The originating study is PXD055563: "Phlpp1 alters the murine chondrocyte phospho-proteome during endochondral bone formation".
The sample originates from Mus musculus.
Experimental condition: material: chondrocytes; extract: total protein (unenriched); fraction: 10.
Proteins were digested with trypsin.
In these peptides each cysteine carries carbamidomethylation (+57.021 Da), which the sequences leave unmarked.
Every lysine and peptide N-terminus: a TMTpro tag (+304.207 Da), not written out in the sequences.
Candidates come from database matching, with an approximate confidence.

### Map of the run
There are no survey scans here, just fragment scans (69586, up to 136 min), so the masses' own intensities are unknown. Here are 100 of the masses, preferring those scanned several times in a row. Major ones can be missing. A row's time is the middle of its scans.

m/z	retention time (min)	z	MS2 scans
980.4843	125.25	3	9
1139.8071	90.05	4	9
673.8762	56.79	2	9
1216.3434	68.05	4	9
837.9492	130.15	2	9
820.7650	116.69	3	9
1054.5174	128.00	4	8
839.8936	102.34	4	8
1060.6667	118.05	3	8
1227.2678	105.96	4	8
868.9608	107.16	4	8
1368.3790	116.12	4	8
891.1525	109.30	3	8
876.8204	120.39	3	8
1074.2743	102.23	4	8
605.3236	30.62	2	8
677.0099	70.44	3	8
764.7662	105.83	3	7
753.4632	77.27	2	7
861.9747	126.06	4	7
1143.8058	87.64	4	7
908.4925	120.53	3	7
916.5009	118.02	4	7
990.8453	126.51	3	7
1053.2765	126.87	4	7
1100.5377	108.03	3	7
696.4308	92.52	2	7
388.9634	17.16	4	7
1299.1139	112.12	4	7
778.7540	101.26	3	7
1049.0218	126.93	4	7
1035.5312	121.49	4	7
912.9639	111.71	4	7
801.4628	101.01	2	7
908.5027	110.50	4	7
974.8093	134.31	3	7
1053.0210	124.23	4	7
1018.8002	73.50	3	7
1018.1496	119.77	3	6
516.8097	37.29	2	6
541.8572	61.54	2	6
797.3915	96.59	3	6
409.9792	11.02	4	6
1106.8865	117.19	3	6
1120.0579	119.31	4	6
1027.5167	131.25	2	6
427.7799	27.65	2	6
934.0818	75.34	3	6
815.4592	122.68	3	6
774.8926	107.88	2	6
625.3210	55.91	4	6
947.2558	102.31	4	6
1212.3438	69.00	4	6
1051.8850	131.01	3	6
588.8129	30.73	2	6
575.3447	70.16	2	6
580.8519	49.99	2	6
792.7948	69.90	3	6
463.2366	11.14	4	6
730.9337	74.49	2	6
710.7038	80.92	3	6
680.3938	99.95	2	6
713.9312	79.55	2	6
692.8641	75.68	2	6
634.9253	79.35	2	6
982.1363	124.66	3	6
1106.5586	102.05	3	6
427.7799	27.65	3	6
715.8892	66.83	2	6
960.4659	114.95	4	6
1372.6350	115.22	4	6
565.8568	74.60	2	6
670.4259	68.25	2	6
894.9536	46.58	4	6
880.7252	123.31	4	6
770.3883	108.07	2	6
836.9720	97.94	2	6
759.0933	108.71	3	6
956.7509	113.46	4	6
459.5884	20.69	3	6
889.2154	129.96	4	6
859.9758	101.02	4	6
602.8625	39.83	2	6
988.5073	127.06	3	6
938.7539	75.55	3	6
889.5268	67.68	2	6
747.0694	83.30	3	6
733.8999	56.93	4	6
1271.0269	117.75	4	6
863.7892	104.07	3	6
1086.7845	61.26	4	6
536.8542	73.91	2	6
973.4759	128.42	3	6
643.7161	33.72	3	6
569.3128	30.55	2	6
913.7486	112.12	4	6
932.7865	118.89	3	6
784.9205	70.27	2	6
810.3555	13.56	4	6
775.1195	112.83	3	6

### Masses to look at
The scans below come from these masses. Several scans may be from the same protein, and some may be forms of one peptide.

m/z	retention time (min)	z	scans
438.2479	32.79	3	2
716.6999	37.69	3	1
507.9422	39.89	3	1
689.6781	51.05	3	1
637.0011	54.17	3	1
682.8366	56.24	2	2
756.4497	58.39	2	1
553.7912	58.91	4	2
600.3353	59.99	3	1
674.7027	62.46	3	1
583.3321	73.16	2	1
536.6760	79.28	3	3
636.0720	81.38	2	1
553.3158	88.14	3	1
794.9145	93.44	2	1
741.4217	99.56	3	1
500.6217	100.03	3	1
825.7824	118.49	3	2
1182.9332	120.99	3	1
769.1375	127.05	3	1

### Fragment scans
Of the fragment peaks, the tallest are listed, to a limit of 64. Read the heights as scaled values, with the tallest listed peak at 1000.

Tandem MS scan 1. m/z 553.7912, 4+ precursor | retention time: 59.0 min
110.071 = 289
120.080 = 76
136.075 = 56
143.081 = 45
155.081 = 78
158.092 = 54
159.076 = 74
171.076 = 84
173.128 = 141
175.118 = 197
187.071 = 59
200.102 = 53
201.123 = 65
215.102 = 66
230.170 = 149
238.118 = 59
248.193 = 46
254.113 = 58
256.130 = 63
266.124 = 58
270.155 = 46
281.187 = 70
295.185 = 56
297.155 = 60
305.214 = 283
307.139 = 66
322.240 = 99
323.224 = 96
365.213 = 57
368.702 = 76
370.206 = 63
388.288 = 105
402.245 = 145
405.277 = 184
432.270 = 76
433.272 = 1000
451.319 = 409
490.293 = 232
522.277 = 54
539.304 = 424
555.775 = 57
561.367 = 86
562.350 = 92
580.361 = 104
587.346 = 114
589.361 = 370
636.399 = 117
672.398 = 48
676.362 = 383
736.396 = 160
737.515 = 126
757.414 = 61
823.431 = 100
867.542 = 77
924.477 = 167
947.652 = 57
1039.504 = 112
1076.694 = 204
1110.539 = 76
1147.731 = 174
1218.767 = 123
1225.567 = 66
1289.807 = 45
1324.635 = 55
Annotated peaks: 433.272 is b1 | 539.304 is y4 | 676.362 is y5 | 110.071 is immonium H | 305.214 is cleaved tag | 175.118 is y1 | 405.277 is a1 | 924.477 is y7 | 402.245 is y3 | 173.128 is int(SL-CO) | 587.346 is b3 | 1039.504 is y8 | 823.431 is y6 | 155.081 is int(PG) | 1110.539 is y9 | 120.080 is immonium F | 159.076 is int(GT) | 215.102 is int(VD) | 1225.567 is y10 | 201.123 is int(SL) | 256.130 is int(PGT) | 757.414 is b5-H2O | 238.118 is int(PGT-H2O) | 187.071 is int(DA) | 266.124 is int(HQ) | 555.775 is y9^2+ | 1324.635 is y11 | 522.277 is y4-NH3 | 158.092 is y1-NH3 | 270.155 is y4^2+
Rank 1: QPGTSLVDADTFHHQVR
Chance of being right: 0.99

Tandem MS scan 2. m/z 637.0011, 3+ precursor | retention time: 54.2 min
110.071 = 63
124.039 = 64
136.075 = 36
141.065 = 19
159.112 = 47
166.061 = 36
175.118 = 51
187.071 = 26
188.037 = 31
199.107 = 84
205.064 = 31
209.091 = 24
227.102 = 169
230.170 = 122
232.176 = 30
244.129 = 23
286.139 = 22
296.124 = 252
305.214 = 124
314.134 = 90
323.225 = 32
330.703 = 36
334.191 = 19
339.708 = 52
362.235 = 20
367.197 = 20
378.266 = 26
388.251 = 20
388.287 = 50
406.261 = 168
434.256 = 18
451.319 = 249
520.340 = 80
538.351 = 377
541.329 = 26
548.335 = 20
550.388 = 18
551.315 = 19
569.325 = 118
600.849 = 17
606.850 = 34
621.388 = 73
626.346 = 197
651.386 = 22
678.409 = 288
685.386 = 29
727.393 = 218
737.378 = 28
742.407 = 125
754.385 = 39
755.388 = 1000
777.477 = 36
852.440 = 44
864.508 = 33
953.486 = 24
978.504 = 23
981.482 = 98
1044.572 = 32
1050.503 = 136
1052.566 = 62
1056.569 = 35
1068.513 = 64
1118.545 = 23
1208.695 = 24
Annotated peaks: 755.388 is b4 | 538.351 is y2 | 678.409 is y4-CH4SO | 296.124 is int(PES-H2O) | 451.319 is y1 | 727.393 is a4 | 626.346 is b3 | 227.102 is int(EP) | 406.261 is b1 | 1050.503 is b7-H2O | 742.407 is y4 | 305.214 is cleaved tag | 569.325 is b2 | 981.482 is b6 | 314.134 is int(PES) | 199.107 is int(EP-CO) | 520.340 is y2-H2O | 621.388 is y3-CH4SO | 1068.513 is b7 | 852.440 is b5 | 777.477 is y5-CH4SO | 136.075 is immonium Y | 864.508 is y6-CH4SO | 205.064 is int(GM(ox)) | 685.386 is y3 | 737.378 is b4-H2O | 378.266 is a1 | 187.071 is int(GE) | 541.329 is a2 | 953.486 is a6 | 209.091 is int(EP-H2O) | 244.129 is int(SVG) | 551.315 is b2-H2O | 334.191 is y3-H2O^2+
Rank 1: TYGEPESVGM(ox)SK
Chance of being right: 0.99

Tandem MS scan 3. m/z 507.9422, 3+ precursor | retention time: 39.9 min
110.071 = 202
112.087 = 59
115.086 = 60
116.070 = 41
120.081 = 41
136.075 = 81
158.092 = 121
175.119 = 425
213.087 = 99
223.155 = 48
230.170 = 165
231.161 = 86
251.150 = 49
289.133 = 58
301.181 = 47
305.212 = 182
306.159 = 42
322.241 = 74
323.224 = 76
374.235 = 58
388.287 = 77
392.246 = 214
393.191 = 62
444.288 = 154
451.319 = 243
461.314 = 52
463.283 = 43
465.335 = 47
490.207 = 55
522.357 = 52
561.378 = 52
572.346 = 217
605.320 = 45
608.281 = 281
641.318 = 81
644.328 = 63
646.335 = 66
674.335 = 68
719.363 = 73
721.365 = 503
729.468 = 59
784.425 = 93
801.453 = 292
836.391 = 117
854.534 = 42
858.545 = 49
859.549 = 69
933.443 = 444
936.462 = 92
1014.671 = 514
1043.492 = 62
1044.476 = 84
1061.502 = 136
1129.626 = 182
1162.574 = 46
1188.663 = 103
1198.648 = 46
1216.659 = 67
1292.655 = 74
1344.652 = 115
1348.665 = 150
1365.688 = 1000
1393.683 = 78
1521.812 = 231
Annotated peaks: 721.365 is y6 | 933.443 is y8 | 175.119 is y1 | 801.453 is b4 | 608.281 is y5 | 1521.812 is p | 572.346 is b2-NH3 | 305.212 is cleaved tag | 1129.626 is b7 | 1061.502 is y9 | 158.092 is y1-NH3 | 836.391 is y7 | 1188.663 is a8 | 213.087 is int(PD) | 784.425 is b4-NH3 | 231.161 is b1^2+ | 1044.476 is y9-NH3 | 1216.659 is b8 | 1043.492 is y9-H2O | 393.191 is y3 | 112.087 is immonium R-NH3 | 289.133 is y2-NH3 | 490.207 is y4-NH3 | 461.314 is b1 | 561.378 is a2 | 1198.648 is b8-H2O | 306.159 is y2
Rank 1: RQPDITNSMR
Chance of being right: 0.99

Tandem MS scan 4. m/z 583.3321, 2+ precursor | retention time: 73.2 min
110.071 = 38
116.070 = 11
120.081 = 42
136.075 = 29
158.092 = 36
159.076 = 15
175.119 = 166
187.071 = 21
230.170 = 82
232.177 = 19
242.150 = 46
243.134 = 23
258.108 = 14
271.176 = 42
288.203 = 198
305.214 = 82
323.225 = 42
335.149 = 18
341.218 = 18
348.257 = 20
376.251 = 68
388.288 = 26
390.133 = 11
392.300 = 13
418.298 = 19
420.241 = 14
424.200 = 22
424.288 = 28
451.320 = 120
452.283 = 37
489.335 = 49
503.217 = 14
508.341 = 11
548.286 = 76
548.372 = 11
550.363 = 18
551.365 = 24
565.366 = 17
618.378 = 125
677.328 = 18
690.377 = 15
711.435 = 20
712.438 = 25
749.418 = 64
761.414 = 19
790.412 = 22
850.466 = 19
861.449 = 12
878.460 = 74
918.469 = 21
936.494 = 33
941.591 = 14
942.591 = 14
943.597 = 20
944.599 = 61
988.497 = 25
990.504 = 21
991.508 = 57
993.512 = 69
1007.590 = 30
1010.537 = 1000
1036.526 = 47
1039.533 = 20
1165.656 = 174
Annotated peaks: 288.203 is y2 | 1165.656 is p | 175.119 is y1 | 618.378 is b3 | 305.214 is cleaved tag | 548.286 is y4 | 878.460 is b5 | 376.251 is b1 | 749.418 is b4 | 489.335 is b2 | 271.176 is y2-NH3 | 158.092 is y1-NH3 | 790.412 is y6 | 348.257 is a1 | 850.466 is a5 | 677.328 is y5 | 503.217 is int(IEME) | 390.133 is int(EME)
Rank 1: AIEMELR
Chance of being right: 0.99

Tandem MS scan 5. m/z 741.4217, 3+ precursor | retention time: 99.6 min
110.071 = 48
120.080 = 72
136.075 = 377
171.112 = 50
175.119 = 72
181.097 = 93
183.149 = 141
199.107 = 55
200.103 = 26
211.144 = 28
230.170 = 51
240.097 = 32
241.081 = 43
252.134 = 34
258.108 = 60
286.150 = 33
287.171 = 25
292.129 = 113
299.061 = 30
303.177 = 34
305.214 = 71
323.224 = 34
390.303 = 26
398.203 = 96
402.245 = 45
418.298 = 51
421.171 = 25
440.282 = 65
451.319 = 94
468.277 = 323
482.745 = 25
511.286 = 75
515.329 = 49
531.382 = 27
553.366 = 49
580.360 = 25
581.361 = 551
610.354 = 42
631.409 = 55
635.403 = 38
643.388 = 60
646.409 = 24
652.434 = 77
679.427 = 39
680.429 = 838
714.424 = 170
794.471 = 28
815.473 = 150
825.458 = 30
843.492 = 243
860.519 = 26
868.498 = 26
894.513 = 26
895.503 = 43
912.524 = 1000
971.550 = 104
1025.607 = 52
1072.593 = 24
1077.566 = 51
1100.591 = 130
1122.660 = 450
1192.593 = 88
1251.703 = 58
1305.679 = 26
Annotated peaks: 912.524 is y8 | 680.429 is b3 | 581.361 is b2 | 1122.660 is y10 | 136.075 is immonium Y | 468.277 is b1 | 843.492 is b4 | 714.424 is y6 | 815.473 is y7 | 183.149 is int(PI-CO) | 1100.591 is b6 | 292.129 is int(YQ) | 971.550 is b5 | 398.203 is int(PTAQ) | 181.097 is int(PT-H2O) | 652.434 is a3 | 511.286 is int(PTAQL) | 175.119 is y1 | 305.214 is cleaved tag | 440.282 is a1 | 643.388 is y5 | 258.108 is int(QE) | 1251.703 is y11 | 199.107 is int(PT) | 1025.607 is y9 | 171.112 is int(PT-CO) | 515.329 is y4 | 553.366 is a2 | 402.245 is y3 | 895.503 is y8-NH3 | 610.354 is int(PTAQLV) | 303.177 is y2 | 286.150 is y2-NH3 | 240.097 is int(QE-H2O) | 211.144 is int(PI) | 200.103 is int(AQ) | 894.513 is y8-H2O | 421.171 is int(YQE) | 1072.593 is a6
Rank 1: YLVYQEPIPTAQLVQR
Chance of being right: 0.99

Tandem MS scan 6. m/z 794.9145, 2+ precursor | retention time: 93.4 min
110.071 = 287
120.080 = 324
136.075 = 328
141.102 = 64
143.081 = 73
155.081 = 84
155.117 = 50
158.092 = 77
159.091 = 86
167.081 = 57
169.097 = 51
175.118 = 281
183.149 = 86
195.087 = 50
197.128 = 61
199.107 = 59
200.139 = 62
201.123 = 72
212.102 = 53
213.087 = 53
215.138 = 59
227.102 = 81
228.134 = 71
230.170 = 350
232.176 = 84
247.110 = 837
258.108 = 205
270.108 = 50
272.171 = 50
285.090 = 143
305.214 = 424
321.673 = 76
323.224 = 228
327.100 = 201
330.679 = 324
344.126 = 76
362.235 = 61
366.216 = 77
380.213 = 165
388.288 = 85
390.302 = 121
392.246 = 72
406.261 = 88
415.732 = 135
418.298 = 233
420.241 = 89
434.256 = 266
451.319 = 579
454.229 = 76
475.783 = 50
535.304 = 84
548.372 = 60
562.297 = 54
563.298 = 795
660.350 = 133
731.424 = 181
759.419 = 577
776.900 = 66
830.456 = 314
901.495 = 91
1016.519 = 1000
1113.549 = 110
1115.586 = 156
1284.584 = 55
Annotated peaks: 1016.519 is b7 | 247.110 is y2 | 563.298 is b2 | 759.419 is b4 | 305.214 is cleaved tag | 830.456 is b5 | 434.256 is b1 | 258.108 is int(AAD) | 731.424 is a4 | 1115.586 is b8 | 660.350 is b3 | 901.495 is b6 | 406.261 is a1 | 535.304 is a2 | 454.229 is int(PVAAD) | 344.126 is y3-NH3
Rank 1: EEPVAADVINPM
Chance of being right: 0.99

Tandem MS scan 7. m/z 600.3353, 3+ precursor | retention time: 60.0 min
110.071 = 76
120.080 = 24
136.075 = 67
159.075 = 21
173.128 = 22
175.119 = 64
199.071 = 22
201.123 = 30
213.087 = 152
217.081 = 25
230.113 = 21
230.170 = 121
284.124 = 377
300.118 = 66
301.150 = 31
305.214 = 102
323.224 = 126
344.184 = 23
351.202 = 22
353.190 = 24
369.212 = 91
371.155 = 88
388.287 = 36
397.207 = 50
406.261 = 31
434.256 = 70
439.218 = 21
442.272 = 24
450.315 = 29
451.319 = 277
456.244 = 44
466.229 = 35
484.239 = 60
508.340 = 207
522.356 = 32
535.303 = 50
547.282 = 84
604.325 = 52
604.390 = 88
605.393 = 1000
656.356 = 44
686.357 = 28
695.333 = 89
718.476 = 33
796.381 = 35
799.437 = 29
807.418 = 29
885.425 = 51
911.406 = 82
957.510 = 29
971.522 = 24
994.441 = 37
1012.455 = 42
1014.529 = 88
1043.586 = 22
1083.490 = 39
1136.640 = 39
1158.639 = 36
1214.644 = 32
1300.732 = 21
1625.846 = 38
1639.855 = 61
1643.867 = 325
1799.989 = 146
Annotated peaks: no assignments
Rank 1: unassigned

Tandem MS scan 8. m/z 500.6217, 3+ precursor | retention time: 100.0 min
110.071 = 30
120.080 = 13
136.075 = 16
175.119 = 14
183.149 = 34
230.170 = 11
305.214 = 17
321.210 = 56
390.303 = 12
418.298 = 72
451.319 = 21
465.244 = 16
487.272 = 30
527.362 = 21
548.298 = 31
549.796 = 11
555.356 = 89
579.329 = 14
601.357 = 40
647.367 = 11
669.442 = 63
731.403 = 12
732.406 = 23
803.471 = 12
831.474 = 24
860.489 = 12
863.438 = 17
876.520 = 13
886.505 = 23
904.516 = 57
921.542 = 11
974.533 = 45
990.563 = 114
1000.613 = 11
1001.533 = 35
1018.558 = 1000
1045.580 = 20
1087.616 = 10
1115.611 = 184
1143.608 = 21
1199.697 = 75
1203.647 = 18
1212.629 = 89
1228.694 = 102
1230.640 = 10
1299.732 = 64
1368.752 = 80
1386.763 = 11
Annotated peaks: no assignments
Rank 1: unassigned

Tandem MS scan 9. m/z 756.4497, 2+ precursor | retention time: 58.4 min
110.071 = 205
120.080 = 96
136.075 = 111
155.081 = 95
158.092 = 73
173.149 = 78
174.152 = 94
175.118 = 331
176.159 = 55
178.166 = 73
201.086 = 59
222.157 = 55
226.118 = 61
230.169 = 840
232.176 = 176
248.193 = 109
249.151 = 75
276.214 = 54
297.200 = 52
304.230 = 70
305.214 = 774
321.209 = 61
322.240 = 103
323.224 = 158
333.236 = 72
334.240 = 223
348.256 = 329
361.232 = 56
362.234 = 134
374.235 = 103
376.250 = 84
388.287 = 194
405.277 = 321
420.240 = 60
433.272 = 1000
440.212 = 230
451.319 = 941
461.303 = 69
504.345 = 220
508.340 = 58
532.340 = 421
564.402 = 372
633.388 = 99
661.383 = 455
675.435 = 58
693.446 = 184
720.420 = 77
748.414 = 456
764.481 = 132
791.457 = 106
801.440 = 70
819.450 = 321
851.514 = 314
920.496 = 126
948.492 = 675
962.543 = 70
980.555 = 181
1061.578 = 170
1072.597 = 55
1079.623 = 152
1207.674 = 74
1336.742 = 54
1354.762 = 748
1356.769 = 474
Annotated peaks: 433.272 is b1 | 451.319 is y1 | 305.214 is cleaved tag | 948.492 is b6 | 748.414 is b4 | 661.383 is b3 | 532.340 is b2 | 564.402 is y2 | 405.277 is a1 | 819.450 is b5 | 851.514 is y5 | 504.345 is a2 | 693.446 is y3 | 980.555 is y6 | 1061.578 is b7 | 1079.623 is y7 | 764.481 is y4 | 920.496 is a6 | 791.457 is a5 | 374.235 is y4-NH3^2+ | 633.388 is a3 | 720.420 is a4 | 801.440 is b5-H2O | 962.543 is y6-H2O | 201.086 is int(AE) | 675.435 is y3-H2O
Rank 1: QVESAELK
Chance of being right: 0.99

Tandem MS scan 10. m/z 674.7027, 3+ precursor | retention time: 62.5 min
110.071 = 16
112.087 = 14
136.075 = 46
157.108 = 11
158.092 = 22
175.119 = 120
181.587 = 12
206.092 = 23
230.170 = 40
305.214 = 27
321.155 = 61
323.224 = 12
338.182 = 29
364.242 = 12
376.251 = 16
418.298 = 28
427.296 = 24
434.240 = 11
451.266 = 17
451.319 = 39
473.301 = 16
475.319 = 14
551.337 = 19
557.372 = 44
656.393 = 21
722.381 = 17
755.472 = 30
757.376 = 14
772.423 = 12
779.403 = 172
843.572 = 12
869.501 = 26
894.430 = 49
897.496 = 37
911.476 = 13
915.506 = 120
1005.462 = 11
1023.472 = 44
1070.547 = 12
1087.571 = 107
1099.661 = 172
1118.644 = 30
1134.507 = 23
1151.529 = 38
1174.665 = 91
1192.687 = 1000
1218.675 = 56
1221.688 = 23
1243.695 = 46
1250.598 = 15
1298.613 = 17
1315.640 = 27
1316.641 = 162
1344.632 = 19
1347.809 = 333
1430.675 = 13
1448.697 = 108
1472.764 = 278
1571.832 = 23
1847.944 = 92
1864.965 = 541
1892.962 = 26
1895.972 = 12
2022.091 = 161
Annotated peaks: 1472.764 is b11 | 779.403 is y7 | 2022.091 is p | 175.119 is y1 | 1448.697 is y13 | 321.155 is y2-NH3 | 894.430 is y8 | 136.075 is immonium Y | 1243.695 is b8 | 1023.472 is y9 | 557.372 is b2-NH3 | 1151.529 is y10 | 755.472 is b4-NH3 | 338.182 is y2 | 418.298 is b1 | 305.214 is cleaved tag | 1134.507 is y10-NH3 | 1571.832 is b12 | 158.092 is y1-NH3 | 722.381 is y6 | 451.266 is y3 | 1250.598 is y11 | 112.087 is immonium R-NH3 | 157.108 is y1-H2O | 434.240 is y3-NH3 | 1005.462 is y9-H2O
Rank 1: IRPTVQEDGGDVIYR
Chance of being right: 0.99

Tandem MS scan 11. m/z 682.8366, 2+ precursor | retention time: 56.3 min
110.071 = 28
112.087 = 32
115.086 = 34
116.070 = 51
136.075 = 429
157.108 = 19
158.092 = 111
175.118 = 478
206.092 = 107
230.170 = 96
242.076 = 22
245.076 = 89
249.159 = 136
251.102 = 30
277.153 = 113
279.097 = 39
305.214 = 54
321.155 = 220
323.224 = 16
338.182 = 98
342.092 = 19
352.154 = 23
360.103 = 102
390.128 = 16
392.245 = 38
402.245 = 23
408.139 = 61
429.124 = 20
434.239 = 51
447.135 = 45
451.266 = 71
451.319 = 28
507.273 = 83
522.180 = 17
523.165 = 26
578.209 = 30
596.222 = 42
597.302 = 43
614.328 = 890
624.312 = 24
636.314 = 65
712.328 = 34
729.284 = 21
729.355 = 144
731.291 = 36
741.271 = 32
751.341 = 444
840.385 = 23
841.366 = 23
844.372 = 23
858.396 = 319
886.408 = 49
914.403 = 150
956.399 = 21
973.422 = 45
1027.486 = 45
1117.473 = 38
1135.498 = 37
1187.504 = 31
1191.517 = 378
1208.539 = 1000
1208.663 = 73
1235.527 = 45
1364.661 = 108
Annotated peaks: 614.328 is y4 | 175.118 is y1 | 751.341 is b4 | 136.075 is immonium Y | 858.396 is y6 | 321.155 is y2-NH3 | 914.403 is b5 | 729.355 is y5 | 249.159 is int(YL-CO) | 277.153 is int(YL) | 158.092 is y1-NH3 | 1364.661 is p | 360.103 is int(DED) | 338.182 is y2 | 245.076 is int(DE) | 507.273 is b2 | 451.266 is y3 | 636.314 is b3 | 408.139 is int(EDY) | 305.214 is cleaved tag | 434.239 is y3-NH3 | 886.408 is a5 | 973.422 is y7 | 1027.486 is b6 | 597.302 is y4-NH3 | 279.097 is int(DY) | 392.245 is b1 | 712.328 is y5-NH3 | 112.087 is immonium R-NH3 | 251.102 is int(DY-CO) | 523.165 is int(DEDY) | 840.385 is y6-H2O | 841.366 is y6-NH3 | 956.399 is y7-NH3 | 157.108 is y1-H2O | 342.092 is int(DED-H2O) | 390.128 is int(EDY-H2O)
Rank 1: SDEDYLYR
Chance of being right: 0.99

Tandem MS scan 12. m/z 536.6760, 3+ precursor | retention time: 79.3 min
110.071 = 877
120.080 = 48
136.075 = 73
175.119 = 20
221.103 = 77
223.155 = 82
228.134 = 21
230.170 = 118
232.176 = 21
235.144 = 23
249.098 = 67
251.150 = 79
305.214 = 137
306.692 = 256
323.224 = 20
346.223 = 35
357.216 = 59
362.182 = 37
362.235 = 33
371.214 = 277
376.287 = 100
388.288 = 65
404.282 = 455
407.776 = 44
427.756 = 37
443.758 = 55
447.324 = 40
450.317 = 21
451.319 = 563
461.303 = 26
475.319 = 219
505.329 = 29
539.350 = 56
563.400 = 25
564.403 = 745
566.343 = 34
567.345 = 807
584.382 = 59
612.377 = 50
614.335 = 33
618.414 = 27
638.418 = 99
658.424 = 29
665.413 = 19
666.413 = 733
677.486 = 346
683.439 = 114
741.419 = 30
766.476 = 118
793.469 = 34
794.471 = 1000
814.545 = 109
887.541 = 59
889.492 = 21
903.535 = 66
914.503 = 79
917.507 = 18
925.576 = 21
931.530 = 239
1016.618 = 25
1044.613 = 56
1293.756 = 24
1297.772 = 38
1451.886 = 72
Annotated peaks: 794.471 is b4 | 110.071 is immonium H | 567.345 is b2 | 564.403 is y2 | 666.413 is b3 | 451.319 is y1 | 404.282 is b1 | 677.486 is y3 | 931.530 is b5 | 305.214 is cleaved tag | 766.476 is a4 | 814.545 is y4 | 376.287 is a1 | 638.418 is a3 | 223.155 is int(HL-CO) | 251.150 is int(HL) | 914.503 is b5-NH3 | 136.075 is immonium Y | 903.535 is a5 | 539.350 is a2 | 1044.613 is b6 | 407.776 is y4^2+ | 1016.618 is a6 | 228.134 is int(VQ) | 925.576 is y5-NH3
Rank 1: VYVQHLLK
Chance of being right: 0.99

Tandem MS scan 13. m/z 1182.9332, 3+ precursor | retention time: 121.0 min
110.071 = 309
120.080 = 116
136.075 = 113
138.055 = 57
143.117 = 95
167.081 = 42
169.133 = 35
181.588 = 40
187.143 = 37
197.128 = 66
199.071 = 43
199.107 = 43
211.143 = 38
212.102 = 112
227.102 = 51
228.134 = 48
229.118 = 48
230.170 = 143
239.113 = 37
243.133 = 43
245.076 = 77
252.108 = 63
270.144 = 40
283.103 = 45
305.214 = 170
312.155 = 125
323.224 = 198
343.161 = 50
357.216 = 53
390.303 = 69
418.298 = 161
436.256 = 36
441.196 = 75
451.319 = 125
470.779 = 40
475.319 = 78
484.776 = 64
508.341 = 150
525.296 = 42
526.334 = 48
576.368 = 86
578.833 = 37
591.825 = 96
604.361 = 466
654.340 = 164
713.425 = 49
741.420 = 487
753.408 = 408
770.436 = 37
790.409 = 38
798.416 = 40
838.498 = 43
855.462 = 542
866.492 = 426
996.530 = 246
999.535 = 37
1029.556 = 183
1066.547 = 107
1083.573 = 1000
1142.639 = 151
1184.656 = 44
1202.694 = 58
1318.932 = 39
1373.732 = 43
Annotated peaks: no assignments
Rank 1: no peptide assigned

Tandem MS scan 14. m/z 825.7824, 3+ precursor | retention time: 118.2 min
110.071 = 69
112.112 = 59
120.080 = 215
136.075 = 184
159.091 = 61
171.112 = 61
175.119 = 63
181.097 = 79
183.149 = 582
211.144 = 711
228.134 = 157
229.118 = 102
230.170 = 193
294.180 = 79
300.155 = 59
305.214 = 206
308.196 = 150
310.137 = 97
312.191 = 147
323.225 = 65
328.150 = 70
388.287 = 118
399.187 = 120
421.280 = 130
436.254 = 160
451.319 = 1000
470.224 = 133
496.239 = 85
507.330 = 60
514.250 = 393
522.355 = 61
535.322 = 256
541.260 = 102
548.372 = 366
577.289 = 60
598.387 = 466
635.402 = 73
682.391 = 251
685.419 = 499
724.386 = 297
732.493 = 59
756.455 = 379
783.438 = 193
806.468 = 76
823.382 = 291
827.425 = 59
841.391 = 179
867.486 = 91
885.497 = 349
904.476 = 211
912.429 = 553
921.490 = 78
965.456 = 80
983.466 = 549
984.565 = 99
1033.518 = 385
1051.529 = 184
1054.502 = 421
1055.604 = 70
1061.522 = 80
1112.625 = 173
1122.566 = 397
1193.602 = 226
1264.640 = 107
Annotated peaks: no assignments
Rank 1: not identified

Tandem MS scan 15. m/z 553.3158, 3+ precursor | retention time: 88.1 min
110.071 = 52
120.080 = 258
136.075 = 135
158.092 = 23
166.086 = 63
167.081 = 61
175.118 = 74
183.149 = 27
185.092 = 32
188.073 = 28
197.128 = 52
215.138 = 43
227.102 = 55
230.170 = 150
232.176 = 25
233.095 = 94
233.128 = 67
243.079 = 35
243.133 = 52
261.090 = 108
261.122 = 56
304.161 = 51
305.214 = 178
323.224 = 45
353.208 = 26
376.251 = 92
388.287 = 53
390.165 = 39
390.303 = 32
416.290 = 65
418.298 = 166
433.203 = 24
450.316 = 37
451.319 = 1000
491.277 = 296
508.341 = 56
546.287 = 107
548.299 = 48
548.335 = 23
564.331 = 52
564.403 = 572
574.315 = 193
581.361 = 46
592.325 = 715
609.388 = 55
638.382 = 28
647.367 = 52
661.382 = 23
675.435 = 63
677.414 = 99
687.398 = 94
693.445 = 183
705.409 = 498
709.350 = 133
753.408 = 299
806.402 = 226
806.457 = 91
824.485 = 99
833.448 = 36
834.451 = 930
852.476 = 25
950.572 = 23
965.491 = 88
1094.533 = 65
Annotated peaks: 451.319 is y1 | 834.451 is b5 | 592.325 is b3 | 564.403 is y2 | 705.409 is b4 | 491.277 is b2 | 574.315 is b3-H2O | 693.445 is y3 | 305.214 is cleaved tag | 261.090 is int(EM) | 824.485 is y4 | 677.414 is a4 | 233.095 is int(EM-CO) | 687.398 is b4-H2O | 376.251 is b1 | 806.457 is a5 | 965.491 is b6 | 1094.533 is b7 | 675.435 is y3-H2O | 197.128 is int(TL-H2O) | 564.331 is a3 | 243.133 is int(LE) | 215.138 is int(TL) | 243.079 is int(EM-H2O)
Rank 1: ADTLEMELK
Chance of being right: 0.99

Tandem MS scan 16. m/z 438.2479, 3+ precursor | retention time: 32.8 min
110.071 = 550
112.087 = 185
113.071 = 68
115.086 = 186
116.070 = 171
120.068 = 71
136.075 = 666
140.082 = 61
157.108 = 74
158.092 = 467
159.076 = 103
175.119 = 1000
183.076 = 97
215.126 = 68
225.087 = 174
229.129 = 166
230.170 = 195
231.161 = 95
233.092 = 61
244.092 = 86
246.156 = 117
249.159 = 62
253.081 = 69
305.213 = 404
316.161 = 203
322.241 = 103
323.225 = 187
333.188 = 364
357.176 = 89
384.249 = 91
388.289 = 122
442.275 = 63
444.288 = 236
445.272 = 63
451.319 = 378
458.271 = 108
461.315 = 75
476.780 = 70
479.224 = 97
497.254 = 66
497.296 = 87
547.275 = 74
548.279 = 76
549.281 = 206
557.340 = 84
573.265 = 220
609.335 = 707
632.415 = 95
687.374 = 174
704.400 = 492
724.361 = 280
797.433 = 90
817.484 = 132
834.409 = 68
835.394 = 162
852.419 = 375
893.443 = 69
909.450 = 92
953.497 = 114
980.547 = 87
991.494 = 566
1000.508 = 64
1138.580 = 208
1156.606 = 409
Annotated peaks: 175.119 is y1 | 609.335 is y5 | 136.075 is immonium Y | 704.400 is b3 | 158.092 is y1-NH3 | 305.213 is cleaved tag | 852.419 is y7 | 333.188 is y3 | 724.361 is y6 | 316.161 is y3-NH3 | 112.087 is immonium R-NH3 | 687.374 is b3-NH3 | 229.129 is y2-NH3 | 835.394 is y7-NH3 | 817.484 is b4 | 246.156 is y2 | 159.076 is int(SA) | 479.224 is y4-NH3 | 231.161 is b1^2+ | 357.176 is int(QDL) | 980.547 is b5 | 244.092 is int(QD) | 461.315 is b1 | 157.108 is y1-H2O | 834.409 is y7-H2O
Rank 1: RQDLYSAR
Chance of being right: 0.99

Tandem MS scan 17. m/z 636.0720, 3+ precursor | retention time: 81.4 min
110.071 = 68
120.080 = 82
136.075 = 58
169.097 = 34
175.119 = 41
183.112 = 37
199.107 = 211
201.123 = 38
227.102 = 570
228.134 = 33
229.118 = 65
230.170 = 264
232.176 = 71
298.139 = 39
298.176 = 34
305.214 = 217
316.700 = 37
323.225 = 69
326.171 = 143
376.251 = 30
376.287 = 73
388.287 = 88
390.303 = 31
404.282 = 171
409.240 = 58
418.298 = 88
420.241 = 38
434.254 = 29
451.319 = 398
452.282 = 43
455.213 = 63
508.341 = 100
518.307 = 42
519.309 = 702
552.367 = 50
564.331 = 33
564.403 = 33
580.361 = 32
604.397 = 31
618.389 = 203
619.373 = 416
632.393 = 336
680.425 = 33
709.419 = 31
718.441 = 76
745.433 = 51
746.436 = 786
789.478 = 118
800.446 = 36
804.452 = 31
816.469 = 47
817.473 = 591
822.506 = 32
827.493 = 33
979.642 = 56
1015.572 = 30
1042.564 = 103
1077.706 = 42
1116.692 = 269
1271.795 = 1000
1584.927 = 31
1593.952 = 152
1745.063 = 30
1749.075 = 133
Annotated peaks: 451.319 is y1 | 305.214 is cleaved tag | 418.298 is b1 | 120.080 is immonium F | 979.642 is b3 | 552.367 is y2 | 680.425 is y3 | 827.493 is y4 | 390.303 is a1
Rank 1: LKEVFQTK picked at isotope +1
Chance of being right: 0.90

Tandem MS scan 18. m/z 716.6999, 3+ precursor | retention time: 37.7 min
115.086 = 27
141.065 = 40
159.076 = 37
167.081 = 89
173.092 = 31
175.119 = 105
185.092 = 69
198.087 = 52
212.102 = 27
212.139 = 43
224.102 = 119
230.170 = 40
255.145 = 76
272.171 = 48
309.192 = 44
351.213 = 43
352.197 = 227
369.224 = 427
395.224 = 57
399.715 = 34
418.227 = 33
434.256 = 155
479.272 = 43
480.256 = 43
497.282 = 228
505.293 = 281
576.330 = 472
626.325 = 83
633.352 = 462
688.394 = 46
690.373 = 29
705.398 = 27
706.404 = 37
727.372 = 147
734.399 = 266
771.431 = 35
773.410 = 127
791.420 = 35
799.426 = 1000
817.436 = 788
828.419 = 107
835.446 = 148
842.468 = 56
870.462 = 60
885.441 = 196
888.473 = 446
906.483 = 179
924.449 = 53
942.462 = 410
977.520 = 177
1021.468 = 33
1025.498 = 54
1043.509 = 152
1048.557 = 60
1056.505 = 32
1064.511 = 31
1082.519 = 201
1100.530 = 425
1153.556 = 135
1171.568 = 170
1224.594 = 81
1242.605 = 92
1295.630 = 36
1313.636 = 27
Annotated peaks: 817.436 is b6-H2O | 576.330 is b3 | 633.352 is b4 | 888.473 is b7-H2O | 369.224 is y3 | 1100.530 is y11 | 942.462 is y9 | 505.293 is b2 | 734.399 is b5 | 497.282 is y4 | 352.197 is y3-NH3 | 1082.519 is y11-H2O | 885.441 is y8 | 906.483 is b7 | 977.520 is b8 | 1171.568 is y12 | 434.256 is b1 | 1043.509 is y10 | 835.446 is b6 | 727.372 is y6 | 1153.556 is y12-H2O | 828.419 is y7 | 175.119 is y1 | 1242.605 is y13 | 626.325 is y5 | 1224.594 is y13-H2O | 255.145 is y2-NH3 | 1048.557 is b9 | 1025.498 is y10-H2O | 924.449 is y9-H2O | 272.171 is y2 | 480.256 is y4-NH3 | 479.272 is y4-H2O | 351.213 is y3-H2O | 141.065 is int(GT-H2O) | 706.404 is a5 | 159.076 is int(GT) | 1295.630 is y14-H2O | 173.092 is int(TA) | 1313.636 is y14
Rank 1: EAAGTTAAAGTGGTTEQPPR
Chance of being right: 0.99

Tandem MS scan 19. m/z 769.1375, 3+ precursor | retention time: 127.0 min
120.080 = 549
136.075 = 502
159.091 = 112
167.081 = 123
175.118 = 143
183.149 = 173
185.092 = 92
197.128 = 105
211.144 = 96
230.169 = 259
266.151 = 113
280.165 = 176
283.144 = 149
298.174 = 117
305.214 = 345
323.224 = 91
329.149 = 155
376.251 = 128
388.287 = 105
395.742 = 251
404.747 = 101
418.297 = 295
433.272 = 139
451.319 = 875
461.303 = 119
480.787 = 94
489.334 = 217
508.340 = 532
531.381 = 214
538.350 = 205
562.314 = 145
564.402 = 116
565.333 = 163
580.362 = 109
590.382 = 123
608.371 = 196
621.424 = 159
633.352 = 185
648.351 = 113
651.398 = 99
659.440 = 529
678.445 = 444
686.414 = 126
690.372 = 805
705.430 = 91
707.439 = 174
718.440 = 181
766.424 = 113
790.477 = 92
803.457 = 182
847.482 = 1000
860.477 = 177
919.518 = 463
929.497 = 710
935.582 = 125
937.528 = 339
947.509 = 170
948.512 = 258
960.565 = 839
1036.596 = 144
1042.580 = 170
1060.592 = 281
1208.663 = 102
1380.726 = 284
Annotated peaks: 847.482 is b5 | 451.319 is y1 | 960.565 is b6 | 508.340 is y2 | 678.445 is y4 | 305.214 is cleaved tag | 489.334 is b2 | 718.440 is b4 | 280.165 is int(LPS-H2O) | 621.424 is y3 | 376.251 is b1 | 935.582 is y7 | 590.382 is b3 | 298.174 is int(LPS)
Rank 1: AITQELPSLLGSIGLGK
Chance of being right: 0.99
Likely co-fragmented peptide: FGVVTEVVMIYDAEK, charge 3, m/z 770.10; its peaks: 580.362 is y2 | 608.371 is b3 | 651.398 is y3 | 707.439 is b4 | 766.424 is y4 | 937.528 is b6 | 1036.596 is b7

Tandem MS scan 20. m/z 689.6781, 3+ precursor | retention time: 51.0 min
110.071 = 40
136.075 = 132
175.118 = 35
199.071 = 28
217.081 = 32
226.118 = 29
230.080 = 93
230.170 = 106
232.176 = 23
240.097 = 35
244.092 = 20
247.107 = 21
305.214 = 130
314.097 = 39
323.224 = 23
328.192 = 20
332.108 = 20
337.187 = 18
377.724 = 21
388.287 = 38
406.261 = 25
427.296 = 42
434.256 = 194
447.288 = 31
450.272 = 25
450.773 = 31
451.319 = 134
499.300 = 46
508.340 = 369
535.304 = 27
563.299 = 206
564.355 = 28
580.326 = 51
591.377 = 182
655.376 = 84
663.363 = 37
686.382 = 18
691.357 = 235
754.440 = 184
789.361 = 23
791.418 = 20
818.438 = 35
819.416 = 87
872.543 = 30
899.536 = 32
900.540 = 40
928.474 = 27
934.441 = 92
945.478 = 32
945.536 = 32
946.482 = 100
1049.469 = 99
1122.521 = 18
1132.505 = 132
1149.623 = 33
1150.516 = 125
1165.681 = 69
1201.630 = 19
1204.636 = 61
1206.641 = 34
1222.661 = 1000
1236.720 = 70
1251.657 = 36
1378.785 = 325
Annotated peaks: 508.340 is y2 | 691.357 is b3 | 563.299 is b2 | 434.256 is b1 | 754.440 is y4-CH4SO | 591.377 is y3-CH4SO | 451.319 is y1 | 136.075 is immonium Y | 1132.505 is b7-H2O | 305.214 is cleaved tag | 1150.516 is b7 | 1049.469 is b6 | 934.441 is b5 | 819.416 is b4 | 655.376 is y3 | 314.097 is int(DDT-H2O) | 663.363 is a3 | 818.438 is y4 | 535.304 is a2 | 406.261 is a1 | 332.108 is int(DDT) | 328.192 is y3^2+ | 791.418 is a4 | 1122.521 is a7
Rank 1: EEQQDDTVYM(ox)GK
Chance of being right: 0.99

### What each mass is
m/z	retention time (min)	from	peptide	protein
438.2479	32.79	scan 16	RQDLYSAR	Sart1
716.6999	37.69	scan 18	EAAGTTAAAGTGGTTEQPPR	Sart1
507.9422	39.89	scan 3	RQPDITNSMR	Ccna2
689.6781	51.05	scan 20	EEQQDDTVYM(ox)GK	Dctn1
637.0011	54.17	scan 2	TYGEPESVGM(ox)SK	Emd
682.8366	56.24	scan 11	SDEDYLYR	Por
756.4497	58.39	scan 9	QVESAELK	Mad1l1
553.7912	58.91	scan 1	QPGTSLVDADTFHHQVR	Emd
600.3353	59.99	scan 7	unassigned	-
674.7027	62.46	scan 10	IRPTVQEDGGDVIYR	Nfu1
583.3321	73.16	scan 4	AIEMELR	Dctn1
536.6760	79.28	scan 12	VYVQHLLK	Por
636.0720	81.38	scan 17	LKEVFQTK picked at isotope +1	Mad1l1
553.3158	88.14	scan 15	ADTLEMELK	Mad1l1
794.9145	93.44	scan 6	EEPVAADVINPM	Sart1
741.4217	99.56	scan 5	YLVYQEPIPTAQLVQR	Psma2
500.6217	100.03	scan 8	unassigned	-
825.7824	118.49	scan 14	unassigned	-
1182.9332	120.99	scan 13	unassigned	-
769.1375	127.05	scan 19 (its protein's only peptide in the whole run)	AITQELPSLLGSIGLGK	Srl (rests on one peptide)

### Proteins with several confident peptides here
- Scans 1 and 2: 2 peptides of Emerin (Emd, O08579). These scans cover residues 105-116 and 120-136 of its 259 residues.
- Scans 4 and 20: 2 peptides of Dynactin subunit 1 (Dctn1, O08788). These scans cover residues 568-574 and 1239-1250 of its 1281 residues.
- Scans 6, 16 and 18: 3 peptides of U4/U6.U5 tri-snRNP-associated protein 1 (Sart1, Q9Z315). These scans cover residues 12-31, 148-159 and 245-252 of its 806 residues.
- Scans 9, 15 and 17: 3 peptides of Mitotic spindle assembly checkpoint protein MAD1 (Mad1l1, Q9WTX8). These scans cover residues 470-478, 606-613 and 617-624 of its 717 residues.
- Scans 11 and 12: 2 peptides of NADPH--cytochrome P450 reductase (Por, P37040). These scans cover residues 569-576 and 603-610 of its 678 residues.